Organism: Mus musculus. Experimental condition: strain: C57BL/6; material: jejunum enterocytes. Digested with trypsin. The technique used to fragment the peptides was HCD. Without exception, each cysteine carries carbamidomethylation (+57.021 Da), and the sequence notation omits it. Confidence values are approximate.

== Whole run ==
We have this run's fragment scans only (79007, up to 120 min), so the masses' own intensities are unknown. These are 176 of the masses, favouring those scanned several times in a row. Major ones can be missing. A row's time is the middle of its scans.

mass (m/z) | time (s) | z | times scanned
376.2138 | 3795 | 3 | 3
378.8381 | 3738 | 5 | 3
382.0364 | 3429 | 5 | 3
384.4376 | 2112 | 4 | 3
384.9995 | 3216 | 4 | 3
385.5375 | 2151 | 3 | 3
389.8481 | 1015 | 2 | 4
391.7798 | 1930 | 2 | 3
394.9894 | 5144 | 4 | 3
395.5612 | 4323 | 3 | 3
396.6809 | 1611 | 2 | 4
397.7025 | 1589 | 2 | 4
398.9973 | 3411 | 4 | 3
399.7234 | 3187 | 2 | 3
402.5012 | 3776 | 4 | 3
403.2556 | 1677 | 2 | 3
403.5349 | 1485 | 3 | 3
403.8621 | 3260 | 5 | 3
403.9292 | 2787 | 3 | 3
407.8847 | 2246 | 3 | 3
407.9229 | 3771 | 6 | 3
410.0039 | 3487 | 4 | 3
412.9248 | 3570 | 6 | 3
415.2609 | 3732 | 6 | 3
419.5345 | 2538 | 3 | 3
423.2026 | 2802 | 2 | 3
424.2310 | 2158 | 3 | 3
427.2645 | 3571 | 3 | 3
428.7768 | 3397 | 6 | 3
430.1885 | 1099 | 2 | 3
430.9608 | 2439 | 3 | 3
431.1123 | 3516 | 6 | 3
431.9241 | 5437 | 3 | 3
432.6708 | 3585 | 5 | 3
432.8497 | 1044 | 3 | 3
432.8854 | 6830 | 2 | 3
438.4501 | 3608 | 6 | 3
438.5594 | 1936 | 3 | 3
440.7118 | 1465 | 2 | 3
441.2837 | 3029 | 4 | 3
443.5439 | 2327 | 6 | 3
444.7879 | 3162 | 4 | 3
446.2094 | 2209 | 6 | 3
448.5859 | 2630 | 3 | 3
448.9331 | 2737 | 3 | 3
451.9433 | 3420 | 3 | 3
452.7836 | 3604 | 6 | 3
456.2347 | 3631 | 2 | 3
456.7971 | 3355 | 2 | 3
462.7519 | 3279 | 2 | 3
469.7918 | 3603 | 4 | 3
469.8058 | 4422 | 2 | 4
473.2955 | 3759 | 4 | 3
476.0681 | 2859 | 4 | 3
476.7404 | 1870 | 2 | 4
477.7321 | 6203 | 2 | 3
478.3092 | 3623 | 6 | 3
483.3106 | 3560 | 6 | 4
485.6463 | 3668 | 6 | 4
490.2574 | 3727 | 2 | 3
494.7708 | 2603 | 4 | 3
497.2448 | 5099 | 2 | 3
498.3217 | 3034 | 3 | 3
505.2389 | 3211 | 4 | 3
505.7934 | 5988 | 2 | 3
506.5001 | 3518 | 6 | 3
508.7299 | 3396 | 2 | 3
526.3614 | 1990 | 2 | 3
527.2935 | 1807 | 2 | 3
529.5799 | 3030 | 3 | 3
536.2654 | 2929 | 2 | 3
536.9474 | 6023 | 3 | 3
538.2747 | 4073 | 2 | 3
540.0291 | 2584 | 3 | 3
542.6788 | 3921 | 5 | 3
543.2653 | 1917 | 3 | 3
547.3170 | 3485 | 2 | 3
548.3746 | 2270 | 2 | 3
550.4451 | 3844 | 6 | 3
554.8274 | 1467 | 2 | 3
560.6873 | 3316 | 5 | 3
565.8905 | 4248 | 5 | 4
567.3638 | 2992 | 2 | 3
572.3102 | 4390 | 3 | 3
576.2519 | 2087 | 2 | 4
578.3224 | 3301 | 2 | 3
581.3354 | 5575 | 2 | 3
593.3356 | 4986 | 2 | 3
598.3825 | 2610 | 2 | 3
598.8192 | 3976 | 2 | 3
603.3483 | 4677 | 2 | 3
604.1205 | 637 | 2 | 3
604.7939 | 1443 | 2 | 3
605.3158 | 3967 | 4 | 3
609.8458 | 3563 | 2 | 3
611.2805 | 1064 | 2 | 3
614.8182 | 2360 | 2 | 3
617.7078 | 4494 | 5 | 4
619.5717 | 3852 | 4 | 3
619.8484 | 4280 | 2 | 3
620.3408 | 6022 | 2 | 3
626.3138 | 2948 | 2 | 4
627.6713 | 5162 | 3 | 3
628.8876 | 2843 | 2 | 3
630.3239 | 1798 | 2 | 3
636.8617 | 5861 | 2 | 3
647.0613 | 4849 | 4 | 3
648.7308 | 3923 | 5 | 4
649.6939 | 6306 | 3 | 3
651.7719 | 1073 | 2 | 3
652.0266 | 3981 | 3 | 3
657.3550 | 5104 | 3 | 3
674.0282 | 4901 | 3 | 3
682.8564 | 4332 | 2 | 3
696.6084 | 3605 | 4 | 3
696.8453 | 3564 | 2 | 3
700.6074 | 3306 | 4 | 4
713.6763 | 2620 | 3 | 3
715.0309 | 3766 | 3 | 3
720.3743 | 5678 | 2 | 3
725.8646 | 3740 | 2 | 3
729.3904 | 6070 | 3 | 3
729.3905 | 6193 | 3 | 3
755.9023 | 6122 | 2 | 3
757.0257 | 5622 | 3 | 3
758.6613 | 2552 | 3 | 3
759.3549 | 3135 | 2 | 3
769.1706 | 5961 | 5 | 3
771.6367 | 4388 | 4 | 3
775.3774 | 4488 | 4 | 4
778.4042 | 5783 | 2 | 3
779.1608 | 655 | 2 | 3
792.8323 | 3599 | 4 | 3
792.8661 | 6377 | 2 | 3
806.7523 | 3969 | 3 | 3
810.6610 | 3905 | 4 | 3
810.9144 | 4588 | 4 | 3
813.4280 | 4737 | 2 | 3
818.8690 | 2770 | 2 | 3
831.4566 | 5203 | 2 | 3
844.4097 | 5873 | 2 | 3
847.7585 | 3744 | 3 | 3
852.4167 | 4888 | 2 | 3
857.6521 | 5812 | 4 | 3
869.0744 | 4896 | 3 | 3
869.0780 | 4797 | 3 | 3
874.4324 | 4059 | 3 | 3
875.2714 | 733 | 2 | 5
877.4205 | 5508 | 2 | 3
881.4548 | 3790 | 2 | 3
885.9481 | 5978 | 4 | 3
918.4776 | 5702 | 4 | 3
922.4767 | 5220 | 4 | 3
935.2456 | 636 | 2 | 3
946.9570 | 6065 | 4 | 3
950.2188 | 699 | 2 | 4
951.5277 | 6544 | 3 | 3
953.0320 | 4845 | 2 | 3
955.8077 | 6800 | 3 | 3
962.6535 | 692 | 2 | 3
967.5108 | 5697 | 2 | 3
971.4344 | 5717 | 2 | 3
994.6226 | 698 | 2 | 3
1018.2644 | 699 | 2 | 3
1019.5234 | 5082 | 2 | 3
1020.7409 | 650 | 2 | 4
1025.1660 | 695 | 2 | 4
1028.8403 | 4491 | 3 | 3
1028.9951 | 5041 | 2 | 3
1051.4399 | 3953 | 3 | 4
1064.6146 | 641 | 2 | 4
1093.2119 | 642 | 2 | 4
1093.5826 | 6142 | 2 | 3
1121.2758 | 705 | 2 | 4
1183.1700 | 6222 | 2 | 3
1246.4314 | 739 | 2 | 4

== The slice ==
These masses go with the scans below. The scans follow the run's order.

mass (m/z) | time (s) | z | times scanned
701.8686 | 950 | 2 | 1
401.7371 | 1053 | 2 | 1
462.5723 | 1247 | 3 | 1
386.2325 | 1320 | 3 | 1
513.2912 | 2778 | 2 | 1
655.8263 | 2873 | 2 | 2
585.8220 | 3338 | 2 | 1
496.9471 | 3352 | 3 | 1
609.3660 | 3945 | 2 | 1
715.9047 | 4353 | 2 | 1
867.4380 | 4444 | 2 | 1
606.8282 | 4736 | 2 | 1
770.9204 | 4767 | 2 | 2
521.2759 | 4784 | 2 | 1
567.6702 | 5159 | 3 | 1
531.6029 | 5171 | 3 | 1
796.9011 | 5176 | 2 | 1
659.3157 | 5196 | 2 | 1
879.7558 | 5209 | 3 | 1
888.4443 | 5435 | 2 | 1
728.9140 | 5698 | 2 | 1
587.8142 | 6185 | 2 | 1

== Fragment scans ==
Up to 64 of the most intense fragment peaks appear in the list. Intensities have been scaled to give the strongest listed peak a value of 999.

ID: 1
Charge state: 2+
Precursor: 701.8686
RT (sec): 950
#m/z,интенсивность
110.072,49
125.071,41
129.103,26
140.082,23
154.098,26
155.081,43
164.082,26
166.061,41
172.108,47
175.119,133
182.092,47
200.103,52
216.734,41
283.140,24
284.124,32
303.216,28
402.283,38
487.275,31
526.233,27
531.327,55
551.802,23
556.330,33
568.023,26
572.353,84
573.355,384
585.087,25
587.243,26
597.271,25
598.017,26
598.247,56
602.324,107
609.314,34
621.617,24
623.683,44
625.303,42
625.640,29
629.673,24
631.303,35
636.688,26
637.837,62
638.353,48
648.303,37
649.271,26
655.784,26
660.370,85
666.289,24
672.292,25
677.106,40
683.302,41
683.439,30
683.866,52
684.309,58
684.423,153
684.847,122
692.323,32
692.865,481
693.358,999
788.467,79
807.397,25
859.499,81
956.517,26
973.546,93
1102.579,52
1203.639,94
Annotated peaks:
175.119: y1
303.216: y2
402.283: y3
531.327: y4
660.370: y5
788.467: y6
859.499: y7
973.546: y8
487.275: y8++
1102.579: y9
551.802: y9++
1203.639: y10
602.324: y10++
637.837: y11++
200.103: b2
956.517: y8-NH3
182.092: b2-H2O
283.140: b3-H2O
284.124: b3-NH3
526.233: b5-H2O
597.271: b6-H2O
598.247: b6-NH3
172.108: a2
692.865: precursor-H2O++
693.358: precursor-NH3++
Plausible peptides:
- QATENAKEEVKR (secure, 99%)

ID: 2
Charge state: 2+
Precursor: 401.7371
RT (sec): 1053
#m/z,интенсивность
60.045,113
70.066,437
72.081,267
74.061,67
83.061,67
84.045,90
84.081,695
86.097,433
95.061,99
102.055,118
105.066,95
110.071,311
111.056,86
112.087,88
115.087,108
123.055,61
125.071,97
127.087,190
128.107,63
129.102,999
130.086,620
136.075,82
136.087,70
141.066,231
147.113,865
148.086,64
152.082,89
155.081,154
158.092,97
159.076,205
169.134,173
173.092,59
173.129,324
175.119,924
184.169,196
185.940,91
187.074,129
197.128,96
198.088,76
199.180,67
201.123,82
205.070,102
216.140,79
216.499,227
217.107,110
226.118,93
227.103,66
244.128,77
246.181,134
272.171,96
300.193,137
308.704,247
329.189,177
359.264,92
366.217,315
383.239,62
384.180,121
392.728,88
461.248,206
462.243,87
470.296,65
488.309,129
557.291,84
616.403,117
Annotated peaks:
147.113: y1
246.181: y2
359.264: y3
488.309: y4
616.403: y5
308.704: y5++
366.217: y6++
557.291: b5
129.102: y1-H2O
130.086: y1-NH3
470.296: y4-H2O
300.193: y5-NH3++
159.076: a2
392.728: precursor-H2O++
72.081: V immonium
84.045: E-H2O immonium
84.081: K-NH3 immonium
86.097: L/I immonium
102.055: E immonium
Plausible peptides:
- ADKELVK (secure, 99%)

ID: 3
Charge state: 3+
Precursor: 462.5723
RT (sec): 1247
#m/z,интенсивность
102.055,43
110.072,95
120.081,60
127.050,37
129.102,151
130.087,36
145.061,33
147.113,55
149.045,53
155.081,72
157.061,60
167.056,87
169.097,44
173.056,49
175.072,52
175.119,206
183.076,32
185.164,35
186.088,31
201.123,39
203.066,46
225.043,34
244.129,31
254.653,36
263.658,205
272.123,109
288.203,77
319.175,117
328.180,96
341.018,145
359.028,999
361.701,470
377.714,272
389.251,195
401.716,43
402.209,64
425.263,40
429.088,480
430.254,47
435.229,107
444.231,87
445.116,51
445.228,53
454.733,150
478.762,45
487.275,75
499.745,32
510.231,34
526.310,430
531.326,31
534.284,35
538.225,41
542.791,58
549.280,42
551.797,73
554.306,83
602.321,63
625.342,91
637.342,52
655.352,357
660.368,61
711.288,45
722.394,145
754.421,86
Compared with scan 1, this peptide measures about 17.03 Da lighter. Shared peaks include scan 1's y1, y4, y5, y8++, y9++ and y10++. Shifted by that mass: that scan's b2 to 183.076.
Annotated peaks:
175.119: y1
531.326: y4
660.368: y5
430.254: y7++
487.275: y8++
551.797: y9++
602.321: y10++
183.076: b2
478.762: y8-NH3++
542.791: y9-H2O++
155.081: a2
102.055: E immonium
Plausible peptides:
- [Gln->pyro-Glu]-QATENAKEEVKR (probable, 90%)

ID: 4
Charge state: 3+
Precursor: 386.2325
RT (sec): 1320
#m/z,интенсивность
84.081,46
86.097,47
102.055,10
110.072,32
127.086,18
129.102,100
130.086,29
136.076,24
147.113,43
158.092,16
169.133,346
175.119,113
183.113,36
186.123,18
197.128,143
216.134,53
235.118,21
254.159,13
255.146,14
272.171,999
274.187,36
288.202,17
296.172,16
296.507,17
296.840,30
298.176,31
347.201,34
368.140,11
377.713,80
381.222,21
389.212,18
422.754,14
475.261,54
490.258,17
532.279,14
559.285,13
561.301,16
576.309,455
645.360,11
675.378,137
Annotated peaks:
147.113: y1
381.222: y3
422.754: y8++
216.134: b2
129.102: y1-H2O
130.086: y1-NH3
490.258: b5-NH3
645.360: b7-H2O
84.081: K-NH3 immonium
86.097: L/I immonium
110.072: H immonium
Plausible peptides:
- SKPPPGVIPHK (probable, 90%)

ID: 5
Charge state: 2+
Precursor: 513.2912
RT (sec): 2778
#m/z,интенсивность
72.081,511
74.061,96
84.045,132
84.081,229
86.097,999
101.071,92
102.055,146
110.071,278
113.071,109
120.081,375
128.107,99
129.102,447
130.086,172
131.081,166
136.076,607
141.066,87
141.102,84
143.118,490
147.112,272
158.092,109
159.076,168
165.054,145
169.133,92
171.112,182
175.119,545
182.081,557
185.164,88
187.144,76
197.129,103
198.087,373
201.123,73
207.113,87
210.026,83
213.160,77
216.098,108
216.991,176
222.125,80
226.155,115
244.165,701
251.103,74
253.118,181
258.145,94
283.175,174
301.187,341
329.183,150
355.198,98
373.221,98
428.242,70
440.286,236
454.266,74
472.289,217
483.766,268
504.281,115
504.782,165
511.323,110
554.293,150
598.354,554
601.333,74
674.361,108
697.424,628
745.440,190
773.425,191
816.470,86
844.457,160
Annotated peaks: none made
Plausible peptides: no reliable match

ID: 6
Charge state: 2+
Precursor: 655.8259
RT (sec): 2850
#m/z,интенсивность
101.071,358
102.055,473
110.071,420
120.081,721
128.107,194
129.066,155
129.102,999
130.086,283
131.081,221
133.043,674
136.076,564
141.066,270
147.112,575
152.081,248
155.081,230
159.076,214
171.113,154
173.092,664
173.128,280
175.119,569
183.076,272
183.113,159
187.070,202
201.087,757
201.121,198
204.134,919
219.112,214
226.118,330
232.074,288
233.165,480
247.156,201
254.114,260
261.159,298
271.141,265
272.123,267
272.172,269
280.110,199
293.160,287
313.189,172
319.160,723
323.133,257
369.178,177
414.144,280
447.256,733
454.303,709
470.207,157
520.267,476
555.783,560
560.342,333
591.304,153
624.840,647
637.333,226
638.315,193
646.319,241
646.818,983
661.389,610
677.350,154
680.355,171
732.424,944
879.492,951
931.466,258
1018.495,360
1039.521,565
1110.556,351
Annotated peaks:
147.112: y1
204.134: y2
319.160: y3
447.256: y4
560.342: y5
661.389: y6
732.424: y7
879.492: y8
1039.521: y9
520.267: y9++
1110.556: y10
555.783: y10++
591.304: y11++
201.087: b2
272.123: b3
129.102: y1-H2O
130.086: y1-NH3
183.076: b2-H2O
254.114: b3-H2O
414.144: b4-H2O
102.055: a1
173.092: a2
646.818: precursor-H2O++
219.112: internal-FA
232.074: internal-AC
120.081: F immonium
133.043: C(cam) immonium
Plausible peptides:
- EAACFATIKDGK (secure, 99%)

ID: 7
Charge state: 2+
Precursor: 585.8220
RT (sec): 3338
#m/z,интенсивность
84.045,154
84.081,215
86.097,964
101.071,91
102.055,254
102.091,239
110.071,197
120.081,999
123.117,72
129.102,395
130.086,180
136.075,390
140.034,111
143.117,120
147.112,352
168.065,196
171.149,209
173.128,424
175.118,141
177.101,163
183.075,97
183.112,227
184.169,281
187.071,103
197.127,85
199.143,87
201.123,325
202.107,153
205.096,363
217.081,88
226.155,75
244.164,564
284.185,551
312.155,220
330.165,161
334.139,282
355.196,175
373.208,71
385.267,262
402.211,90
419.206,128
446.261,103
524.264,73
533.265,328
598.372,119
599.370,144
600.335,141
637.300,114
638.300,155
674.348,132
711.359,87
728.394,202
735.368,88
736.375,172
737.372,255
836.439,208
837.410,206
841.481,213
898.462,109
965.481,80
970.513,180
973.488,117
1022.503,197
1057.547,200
Annotated peaks:
147.112: y1
244.164: y2
373.208: y3
600.335: y5
728.394: y6
841.481: y7
970.513: y8
1057.547: y9
201.123: b2
330.165: b3
129.102: y1-H2O
130.086: y1-NH3
226.155: y2-H2O
355.196: y3-H2O
711.359: y6-NH3
183.112: b2-H2O
312.155: b3-H2O
173.128: a2
84.045: E-H2O immonium
84.081: K-NH3 immonium
86.097: L/I immonium
101.071: Q immonium
102.055: E immonium
Plausible peptides:
- LSELQNLEPK (secure, 99%)

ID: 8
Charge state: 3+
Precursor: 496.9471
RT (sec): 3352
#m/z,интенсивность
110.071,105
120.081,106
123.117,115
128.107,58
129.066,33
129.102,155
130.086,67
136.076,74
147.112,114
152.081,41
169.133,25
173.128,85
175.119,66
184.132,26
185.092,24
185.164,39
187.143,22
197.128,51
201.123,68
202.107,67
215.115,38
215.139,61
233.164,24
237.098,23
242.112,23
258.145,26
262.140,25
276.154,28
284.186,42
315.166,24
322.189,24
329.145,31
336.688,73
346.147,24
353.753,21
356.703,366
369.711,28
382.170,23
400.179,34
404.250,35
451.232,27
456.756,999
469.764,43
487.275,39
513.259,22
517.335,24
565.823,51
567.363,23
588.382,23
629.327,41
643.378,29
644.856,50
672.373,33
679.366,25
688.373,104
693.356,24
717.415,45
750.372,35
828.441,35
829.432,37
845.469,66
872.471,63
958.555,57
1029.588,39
Annotated peaks:
147.112: y1
276.154: y2
404.250: y3
517.335: y4
717.415: y6
845.469: y7
958.555: y8
1029.588: y9
565.823: y10++
644.856: y12++
688.373: y13++
201.123: b2
258.145: b3
129.102: y1-H2O
130.086: y1-NH3
828.441: y7-NH3
679.366: y13-H2O++
513.259: b6-H2O
173.128: a2
329.145: internal-QEA
Plausible peptides:
- ISGTTALQEALKEK (secure, 99%)

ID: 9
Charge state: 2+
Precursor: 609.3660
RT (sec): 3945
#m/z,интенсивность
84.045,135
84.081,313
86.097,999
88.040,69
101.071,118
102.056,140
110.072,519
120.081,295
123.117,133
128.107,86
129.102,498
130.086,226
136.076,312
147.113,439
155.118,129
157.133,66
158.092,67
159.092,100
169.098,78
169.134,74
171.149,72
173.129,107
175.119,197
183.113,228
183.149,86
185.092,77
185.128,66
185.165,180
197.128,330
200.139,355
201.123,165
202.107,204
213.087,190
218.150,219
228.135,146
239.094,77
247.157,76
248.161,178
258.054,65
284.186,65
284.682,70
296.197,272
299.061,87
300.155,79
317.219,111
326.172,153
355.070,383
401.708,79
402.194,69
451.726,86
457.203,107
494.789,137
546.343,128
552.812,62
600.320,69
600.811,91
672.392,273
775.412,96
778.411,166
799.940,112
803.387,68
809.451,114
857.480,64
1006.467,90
Annotated peaks:
147.113: y1
248.161: y2
672.392: y6
809.451: y7
197.128: b2
296.197: b3
546.343: b5
857.480: b8
129.102: y1-H2O
130.086: y1-NH3
169.134: a2
84.081: K-NH3 immonium
86.097: L/I immonium
88.040: D immonium
110.072: H immonium
Plausible peptides:
- [Delta:H(2)C(2)]-LGVLHPDVITK (probable, 85%)

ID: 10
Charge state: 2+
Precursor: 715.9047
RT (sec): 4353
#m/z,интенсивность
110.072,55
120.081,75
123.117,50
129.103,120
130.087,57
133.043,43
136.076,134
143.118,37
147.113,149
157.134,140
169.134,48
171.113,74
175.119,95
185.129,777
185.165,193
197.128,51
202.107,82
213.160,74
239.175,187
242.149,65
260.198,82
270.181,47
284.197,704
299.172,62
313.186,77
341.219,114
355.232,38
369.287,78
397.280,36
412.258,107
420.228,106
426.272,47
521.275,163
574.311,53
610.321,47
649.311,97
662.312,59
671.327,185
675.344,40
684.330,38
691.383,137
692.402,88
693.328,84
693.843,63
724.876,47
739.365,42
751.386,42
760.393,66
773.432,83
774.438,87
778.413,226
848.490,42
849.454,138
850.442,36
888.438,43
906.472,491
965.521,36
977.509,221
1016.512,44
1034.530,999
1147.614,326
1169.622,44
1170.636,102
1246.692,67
Annotated peaks:
147.113: y1
260.198: y2
420.228: y3
521.275: y4
691.383: y6
778.413: y7
849.454: y8
906.472: y9
977.509: y10
1034.530: y11
1147.614: y12
574.311: y12++
1246.692: y13
185.129: b2
284.197: b3
397.280: b4
129.103: y1-H2O
130.087: y1-NH3
1016.512: y11-H2O
157.134: a2
369.287: a4
143.118: internal-AV-CO
171.113: internal-AV
185.165: internal-VI-CO
213.160: internal-VI
242.149: internal-IGA
270.181: internal-VIG
299.172: internal-IGAG
341.219: internal-AVIG
133.043: C(cam) immonium
Plausible peptides:
- IAVIGAGASGLTCIK (secure, 99%)

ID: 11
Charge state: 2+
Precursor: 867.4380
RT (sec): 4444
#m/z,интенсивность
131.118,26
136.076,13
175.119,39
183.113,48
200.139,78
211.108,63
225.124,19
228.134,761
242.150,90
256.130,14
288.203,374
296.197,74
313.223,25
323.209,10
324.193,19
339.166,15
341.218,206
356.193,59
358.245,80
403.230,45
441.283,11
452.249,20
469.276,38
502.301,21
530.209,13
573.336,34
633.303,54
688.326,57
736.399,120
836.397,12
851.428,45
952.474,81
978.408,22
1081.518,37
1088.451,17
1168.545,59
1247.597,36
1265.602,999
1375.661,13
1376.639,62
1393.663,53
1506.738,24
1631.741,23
Annotated peaks:
175.119: y1
288.203: y2
403.230: y3
502.301: y4
573.336: y5
736.399: y6
851.428: y7
952.474: y8
1081.518: y9
1168.545: y10
1265.602: y11
633.303: y11++
1393.663: y12
1506.738: y13
228.134: b2
341.218: b3
469.276: b4
1247.597: y11-H2O
1375.661: y12-H2O
1376.639: y12-NH3
688.326: y12-H2O++
211.108: b2-NH3
323.209: b3-H2O
324.193: b3-NH3
452.249: b4-NH3
200.139: a2
313.223: a3
441.283: a4
242.150: internal-IQ
356.193: internal-NIQ
530.209: internal-PSETD
136.076: Y immonium
Plausible peptides:
- LNIQPSETDYAVDIR (secure, 99%)

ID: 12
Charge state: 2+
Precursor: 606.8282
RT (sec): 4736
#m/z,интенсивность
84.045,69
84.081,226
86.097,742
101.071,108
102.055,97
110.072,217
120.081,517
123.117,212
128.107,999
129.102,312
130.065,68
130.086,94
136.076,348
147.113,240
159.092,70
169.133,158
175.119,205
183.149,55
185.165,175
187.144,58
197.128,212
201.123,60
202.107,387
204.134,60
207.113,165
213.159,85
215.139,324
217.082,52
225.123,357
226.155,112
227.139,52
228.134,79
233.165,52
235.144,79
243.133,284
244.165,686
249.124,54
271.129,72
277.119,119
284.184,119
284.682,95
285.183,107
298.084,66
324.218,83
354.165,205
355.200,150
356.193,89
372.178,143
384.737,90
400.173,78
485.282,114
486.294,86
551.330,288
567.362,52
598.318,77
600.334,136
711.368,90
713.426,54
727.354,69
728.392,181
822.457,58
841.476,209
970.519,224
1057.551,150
Relative to scan 7, the neutral mass is about 42.01 Da heavier. Recurring here: scan 7's y1, y2, y5, y6, y7, y8 and y9. Moved by the same mass: that scan's b2 to 243.133, b3 to 372.178.
Annotated peaks:
147.113: y1
244.165: y2
486.294: y4
600.334: y5
728.392: y6
841.476: y7
970.519: y8
1057.551: y9
243.133: b2
372.178: b3
727.354: b6
129.102: y1-H2O
130.086: y1-NH3
226.155: y2-H2O
227.139: y2-NH3
355.200: y3-H2O
711.368: y6-NH3
225.123: b2-H2O
354.165: b3-H2O
128.107: a1
215.139: a2
598.318: precursor-NH3++
217.082: internal-SE
228.134: internal-NL
356.193: internal-LQN
84.045: E-H2O immonium
84.081: K-NH3 immonium
86.097: L/I immonium
101.071: Q immonium
102.055: E immonium
Plausible peptides:
- [Acetyl]-LSELQNLEPK (probable, 90%)

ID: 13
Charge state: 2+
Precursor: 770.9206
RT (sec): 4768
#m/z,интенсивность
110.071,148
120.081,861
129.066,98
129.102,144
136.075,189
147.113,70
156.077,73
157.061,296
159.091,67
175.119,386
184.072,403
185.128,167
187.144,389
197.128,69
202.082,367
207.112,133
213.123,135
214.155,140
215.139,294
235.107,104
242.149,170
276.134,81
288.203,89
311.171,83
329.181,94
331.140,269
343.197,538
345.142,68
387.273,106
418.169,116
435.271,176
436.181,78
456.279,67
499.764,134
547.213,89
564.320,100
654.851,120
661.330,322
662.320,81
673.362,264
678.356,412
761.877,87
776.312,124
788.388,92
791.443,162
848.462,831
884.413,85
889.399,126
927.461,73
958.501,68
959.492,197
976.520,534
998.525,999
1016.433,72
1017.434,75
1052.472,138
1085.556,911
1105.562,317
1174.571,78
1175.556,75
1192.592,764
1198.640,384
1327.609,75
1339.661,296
Annotated peaks:
175.119: y1
387.273: y3
673.362: y6
788.388: y7
998.525: y9
499.764: y9++
1085.556: y10
1198.640: y11
215.139: b2
343.197: b3
456.279: b4
654.851: y12-H2O++
197.128: b2-H2O
187.144: a2
311.171: internal-QIS-H2O
329.181: internal-QIS
Plausible peptides:
- TLQISPLDNGDLVR (secure, 99%)

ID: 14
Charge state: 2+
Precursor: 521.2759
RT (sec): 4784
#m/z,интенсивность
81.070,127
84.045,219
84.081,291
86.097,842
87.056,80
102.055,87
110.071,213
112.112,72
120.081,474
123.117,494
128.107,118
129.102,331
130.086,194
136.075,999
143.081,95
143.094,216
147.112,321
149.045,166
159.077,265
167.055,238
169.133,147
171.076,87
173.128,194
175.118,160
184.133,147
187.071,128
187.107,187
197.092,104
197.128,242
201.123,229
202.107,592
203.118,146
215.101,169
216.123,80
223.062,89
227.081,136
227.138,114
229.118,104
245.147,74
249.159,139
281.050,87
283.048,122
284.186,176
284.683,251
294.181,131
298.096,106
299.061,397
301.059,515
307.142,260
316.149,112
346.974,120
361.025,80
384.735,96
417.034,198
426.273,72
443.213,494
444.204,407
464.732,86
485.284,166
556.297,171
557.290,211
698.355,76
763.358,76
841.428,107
Annotated peaks:
147.112: y1
698.355: y6
197.128: b2
129.102: y1-H2O
130.086: y1-NH3
443.213: y8-NH3++
112.112: a1
169.133: a2
84.081: K-NH3 immonium
86.097: L/I immonium
120.081: F immonium
Plausible peptides:
- [Delta:H(2)C(2)]-LGFM[Oxidation]SAFVK (outside chance, 25%)

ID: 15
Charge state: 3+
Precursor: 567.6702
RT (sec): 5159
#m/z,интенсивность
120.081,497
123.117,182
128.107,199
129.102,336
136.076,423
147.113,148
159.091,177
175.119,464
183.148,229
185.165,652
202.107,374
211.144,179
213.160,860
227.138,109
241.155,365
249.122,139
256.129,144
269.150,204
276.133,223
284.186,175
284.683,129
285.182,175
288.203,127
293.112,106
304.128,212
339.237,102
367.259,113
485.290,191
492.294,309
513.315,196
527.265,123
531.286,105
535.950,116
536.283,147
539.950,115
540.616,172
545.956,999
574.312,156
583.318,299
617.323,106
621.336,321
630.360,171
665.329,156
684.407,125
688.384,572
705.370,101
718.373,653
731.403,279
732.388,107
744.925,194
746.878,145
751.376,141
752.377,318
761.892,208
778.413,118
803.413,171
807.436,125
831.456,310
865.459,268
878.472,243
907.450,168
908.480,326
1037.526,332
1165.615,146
Annotated peaks:
175.119: y1
288.203: y2
492.294: y4
621.336: y5
807.436: y7
908.480: y8
1037.526: y9
1165.615: y10
583.318: y10++
688.384: y12++
744.925: y13++
213.160: b2
574.312: y10-H2O++
185.165: a2
339.237: internal-PLK
120.081: F immonium
Plausible peptides:
- VLLPLKETSVEGFLR (secure, 99%)

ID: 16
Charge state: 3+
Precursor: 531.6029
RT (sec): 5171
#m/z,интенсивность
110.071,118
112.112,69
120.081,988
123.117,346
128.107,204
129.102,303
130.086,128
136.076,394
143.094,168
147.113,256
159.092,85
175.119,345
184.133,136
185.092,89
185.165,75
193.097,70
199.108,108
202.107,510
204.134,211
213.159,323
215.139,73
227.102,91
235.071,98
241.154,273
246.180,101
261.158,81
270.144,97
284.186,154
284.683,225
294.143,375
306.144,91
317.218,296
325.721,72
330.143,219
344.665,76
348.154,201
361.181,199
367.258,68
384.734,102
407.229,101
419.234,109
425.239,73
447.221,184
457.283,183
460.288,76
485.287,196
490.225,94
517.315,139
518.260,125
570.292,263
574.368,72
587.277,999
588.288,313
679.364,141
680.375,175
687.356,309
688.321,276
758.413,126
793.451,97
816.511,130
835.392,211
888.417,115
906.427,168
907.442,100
Annotated peaks:
175.119: y1
361.181: y3
490.225: y4
587.277: y5
294.143: y5++
688.321: y6
344.665: y6++
835.392: y7
906.427: y8
241.154: b2
425.239: b4
758.413: b7
888.417: y8-H2O
407.229: b4-H2O
570.292: b5-H2O
112.112: a1
213.159: a2
185.092: internal-PS
199.108: internal-TP
227.102: internal-PE
330.143: internal-PSY-H2O
348.154: internal-PSY
447.221: internal-PSYV
518.260: internal-PSYVA
120.081: F immonium
136.076: Y immonium
Plausible peptides:
- [Delta:H(2)C(2)]-ITPSYVAFTPEGER (probable, 85%)

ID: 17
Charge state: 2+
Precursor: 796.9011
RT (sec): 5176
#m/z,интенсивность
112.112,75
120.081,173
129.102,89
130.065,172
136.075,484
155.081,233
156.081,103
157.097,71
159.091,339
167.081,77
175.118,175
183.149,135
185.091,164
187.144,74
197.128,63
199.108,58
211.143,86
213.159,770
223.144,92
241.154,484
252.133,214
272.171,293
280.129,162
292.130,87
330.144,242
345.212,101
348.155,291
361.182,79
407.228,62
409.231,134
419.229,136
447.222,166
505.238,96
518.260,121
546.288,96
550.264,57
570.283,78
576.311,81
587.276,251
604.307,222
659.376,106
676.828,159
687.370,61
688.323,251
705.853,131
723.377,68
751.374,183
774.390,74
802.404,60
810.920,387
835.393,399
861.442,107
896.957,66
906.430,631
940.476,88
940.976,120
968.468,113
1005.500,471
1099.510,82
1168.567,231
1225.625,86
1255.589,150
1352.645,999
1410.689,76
The same neutral mass as scan 16, in a different charge state and at about the same time. Shared peaks include that scan's b2, y1, y3, y5, y6, y7 and y8.
Annotated peaks:
175.118: y1
361.182: y3
587.276: y5
688.323: y6
835.393: y7
906.430: y8
1005.500: y9
1168.567: y10
1255.589: y11
1352.645: y12
676.828: y12++
241.154: b2
687.370: b6
223.144: b2-H2O
407.228: b4-H2O
112.112: a1
213.159: a2
659.376: a6
157.097: internal-PS-CO
167.081: internal-PS-H2O
185.091: internal-PS
199.108: internal-TP
330.144: internal-PSY-H2O
348.155: internal-PSY
419.229: internal-VAFT
447.222: internal-PSYV
518.260: internal-PSYVA
120.081: F immonium
136.075: Y immonium
Plausible peptides:
- [Delta:H(2)C(2)]-ITPSYVAFTPEGER (favoured, 80%)

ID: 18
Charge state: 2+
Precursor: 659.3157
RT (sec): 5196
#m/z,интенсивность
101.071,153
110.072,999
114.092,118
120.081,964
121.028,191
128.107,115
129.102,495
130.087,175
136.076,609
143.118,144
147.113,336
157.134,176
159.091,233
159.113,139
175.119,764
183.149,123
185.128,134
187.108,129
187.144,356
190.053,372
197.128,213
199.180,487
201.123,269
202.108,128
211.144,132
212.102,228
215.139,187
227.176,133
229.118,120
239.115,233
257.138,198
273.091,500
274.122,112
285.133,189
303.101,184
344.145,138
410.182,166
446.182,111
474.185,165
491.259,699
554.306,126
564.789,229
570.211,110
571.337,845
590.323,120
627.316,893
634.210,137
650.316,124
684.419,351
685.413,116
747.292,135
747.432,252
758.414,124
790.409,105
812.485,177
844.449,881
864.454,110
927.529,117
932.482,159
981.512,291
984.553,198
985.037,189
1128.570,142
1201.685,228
Annotated peaks:
175.119: y1
571.337: y4
684.419: y5
844.449: y6
981.512: y7
491.259: y7++
1128.570: y8
564.789: y8++
190.053: b1
474.185: b3
634.210: b4
747.292: b5
554.306: y4-NH3
410.182: b3-CH4SO
570.211: b4-CH4SO
446.182: a3
627.316: precursor-CH4SO++
650.316: precursor-H2O++
183.149: internal-IP-CO
211.144: internal-IP
257.138: internal-FH-CO
274.122: internal-CI
285.133: internal-FH
110.072: H immonium
120.081: F immonium
159.091: W immonium
Plausible peptides:
- [Acetyl]-M[Oxidation]FHCIPLWR (secure, 99%)

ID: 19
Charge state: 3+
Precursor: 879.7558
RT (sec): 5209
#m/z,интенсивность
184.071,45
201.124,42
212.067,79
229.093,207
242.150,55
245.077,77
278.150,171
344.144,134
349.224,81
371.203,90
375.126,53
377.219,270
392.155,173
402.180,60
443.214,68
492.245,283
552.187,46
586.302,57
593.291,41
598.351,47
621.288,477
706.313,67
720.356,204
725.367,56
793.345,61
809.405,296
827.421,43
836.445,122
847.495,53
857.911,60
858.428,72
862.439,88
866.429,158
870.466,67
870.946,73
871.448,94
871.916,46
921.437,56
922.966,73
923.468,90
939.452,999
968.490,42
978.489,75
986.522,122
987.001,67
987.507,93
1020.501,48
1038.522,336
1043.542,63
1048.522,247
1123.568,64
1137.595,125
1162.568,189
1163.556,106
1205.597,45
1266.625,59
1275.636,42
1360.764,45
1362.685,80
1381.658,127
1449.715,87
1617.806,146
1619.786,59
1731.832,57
Annotated peaks:
586.302: y4
836.445: y6
1048.522: y8
1162.568: y9
1275.636: y10
1362.685: y11
1449.715: y12
725.367: y12++
1617.806: y14
809.405: y14++
1731.832: y15
866.429: y15++
922.966: y16++
987.001: y17++
1043.542: y18++
1123.568: y19++
229.093: b2
392.155: b3
552.187: b4
857.911: y15-NH3++
978.489: y17-NH3++
212.067: b2-NH3
375.126: b3-NH3
402.180: internal-CLQ
923.468: y16++ isotope
987.507: y17++ isotope
Plausible peptides:
- NNYCLQINPASSINPDHLTYFR (secure, 99%)

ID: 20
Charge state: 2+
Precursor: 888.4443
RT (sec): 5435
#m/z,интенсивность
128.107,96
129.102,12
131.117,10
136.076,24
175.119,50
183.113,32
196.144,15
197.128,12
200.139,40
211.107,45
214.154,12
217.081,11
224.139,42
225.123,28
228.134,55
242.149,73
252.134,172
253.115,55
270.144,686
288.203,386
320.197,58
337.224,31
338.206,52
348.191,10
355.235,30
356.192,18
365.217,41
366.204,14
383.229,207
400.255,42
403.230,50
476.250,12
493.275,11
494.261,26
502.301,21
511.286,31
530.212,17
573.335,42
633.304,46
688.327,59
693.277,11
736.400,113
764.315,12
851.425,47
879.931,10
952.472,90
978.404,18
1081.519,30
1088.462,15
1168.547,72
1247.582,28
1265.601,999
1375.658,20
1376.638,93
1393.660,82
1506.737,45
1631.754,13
Annotated peaks: none made
Plausible peptides: no peptide assigned

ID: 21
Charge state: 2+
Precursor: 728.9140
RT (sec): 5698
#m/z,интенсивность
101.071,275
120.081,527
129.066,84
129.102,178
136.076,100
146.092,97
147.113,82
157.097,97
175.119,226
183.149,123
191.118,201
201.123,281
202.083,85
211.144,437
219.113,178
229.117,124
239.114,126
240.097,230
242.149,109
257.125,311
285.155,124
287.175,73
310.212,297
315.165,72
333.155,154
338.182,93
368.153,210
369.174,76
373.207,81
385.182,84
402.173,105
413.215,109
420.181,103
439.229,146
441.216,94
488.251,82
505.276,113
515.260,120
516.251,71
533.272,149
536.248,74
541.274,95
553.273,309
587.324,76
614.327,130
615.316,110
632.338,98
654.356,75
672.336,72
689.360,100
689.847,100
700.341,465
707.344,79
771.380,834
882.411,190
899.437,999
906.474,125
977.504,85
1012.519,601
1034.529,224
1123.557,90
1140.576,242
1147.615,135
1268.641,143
Annotated peaks:
147.113: y1
906.474: y9
977.504: y10
1034.529: y11
1147.615: y12
211.144: b2
310.212: b3
129.102: y1-H2O
183.149: a2
Plausible peptides:
- [Delta:H(2)C(2)]-IAVIGAGASGLTCIK (outside chance, 35%)

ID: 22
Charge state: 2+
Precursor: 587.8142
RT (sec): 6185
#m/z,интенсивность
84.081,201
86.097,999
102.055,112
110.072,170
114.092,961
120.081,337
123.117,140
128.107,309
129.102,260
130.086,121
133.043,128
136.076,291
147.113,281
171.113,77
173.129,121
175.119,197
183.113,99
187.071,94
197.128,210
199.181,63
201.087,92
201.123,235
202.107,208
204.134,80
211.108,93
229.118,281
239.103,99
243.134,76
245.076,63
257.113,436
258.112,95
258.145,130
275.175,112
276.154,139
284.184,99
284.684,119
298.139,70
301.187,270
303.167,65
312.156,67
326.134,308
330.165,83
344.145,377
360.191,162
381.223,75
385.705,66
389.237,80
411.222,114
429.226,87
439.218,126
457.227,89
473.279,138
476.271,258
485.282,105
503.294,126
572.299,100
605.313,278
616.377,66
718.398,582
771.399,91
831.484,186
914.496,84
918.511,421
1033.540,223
Annotated peaks:
147.113: y1
276.154: y2
389.237: y3
476.271: y4
605.313: y5
718.398: y6
831.484: y7
918.511: y8
1033.540: y9
257.113: b2
344.145: b3
457.227: b4
129.102: y1-H2O
130.086: y1-NH3
258.145: y2-H2O
239.103: b2-H2O
326.134: b3-H2O
439.218: b4-H2O
114.092: a1
229.118: a2
173.129: internal-SL-CO
183.113: internal-SL-H2O
201.123: internal-SL
243.134: internal-LE
312.156: internal-LES-H2O
330.165: internal-LES
84.081: K-NH3 immonium
86.097: L/I immonium
102.055: E immonium
Plausible peptides:
- [Acetyl]-VDSLLESLEK (probable, 85%)

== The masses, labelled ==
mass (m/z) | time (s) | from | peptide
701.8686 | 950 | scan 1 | QATENAKEEVKR
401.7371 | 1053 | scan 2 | ADKELVK
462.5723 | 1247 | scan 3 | [Gln->pyro-Glu]-QATENAKEEVKR
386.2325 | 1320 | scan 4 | SKPPPGVIPHK
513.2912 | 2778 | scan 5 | not assigned
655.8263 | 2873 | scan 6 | EAACFATIKDGK
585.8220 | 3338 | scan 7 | LSELQNLEPK
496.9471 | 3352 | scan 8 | ISGTTALQEALKEK
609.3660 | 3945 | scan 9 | [Delta:H(2)C(2)]-LGVLHPDVITK
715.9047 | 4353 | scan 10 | IAVIGAGASGLTCIK
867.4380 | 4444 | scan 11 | LNIQPSETDYAVDIR
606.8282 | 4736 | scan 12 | [Acetyl]-LSELQNLEPK
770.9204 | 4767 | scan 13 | TLQISPLDNGDLVR
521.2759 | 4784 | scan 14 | [Delta:H(2)C(2)]-LGFM[Oxidation]SAFVK (only a guess)
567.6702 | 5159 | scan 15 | VLLPLKETSVEGFLR
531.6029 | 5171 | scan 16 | [Delta:H(2)C(2)]-ITPSYVAFTPEGER
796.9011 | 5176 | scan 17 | [Delta:H(2)C(2)]-ITPSYVAFTPEGER (uncertain)
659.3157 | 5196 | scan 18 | [Acetyl]-M[Oxidation]FHCIPLWR
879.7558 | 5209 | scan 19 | NNYCLQINPASSINPDHLTYFR
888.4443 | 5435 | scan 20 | not assigned
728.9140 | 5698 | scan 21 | [Delta:H(2)C(2)]-IAVIGAGASGLTCIK (only a guess)
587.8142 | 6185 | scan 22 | [Acetyl]-VDSLLESLEK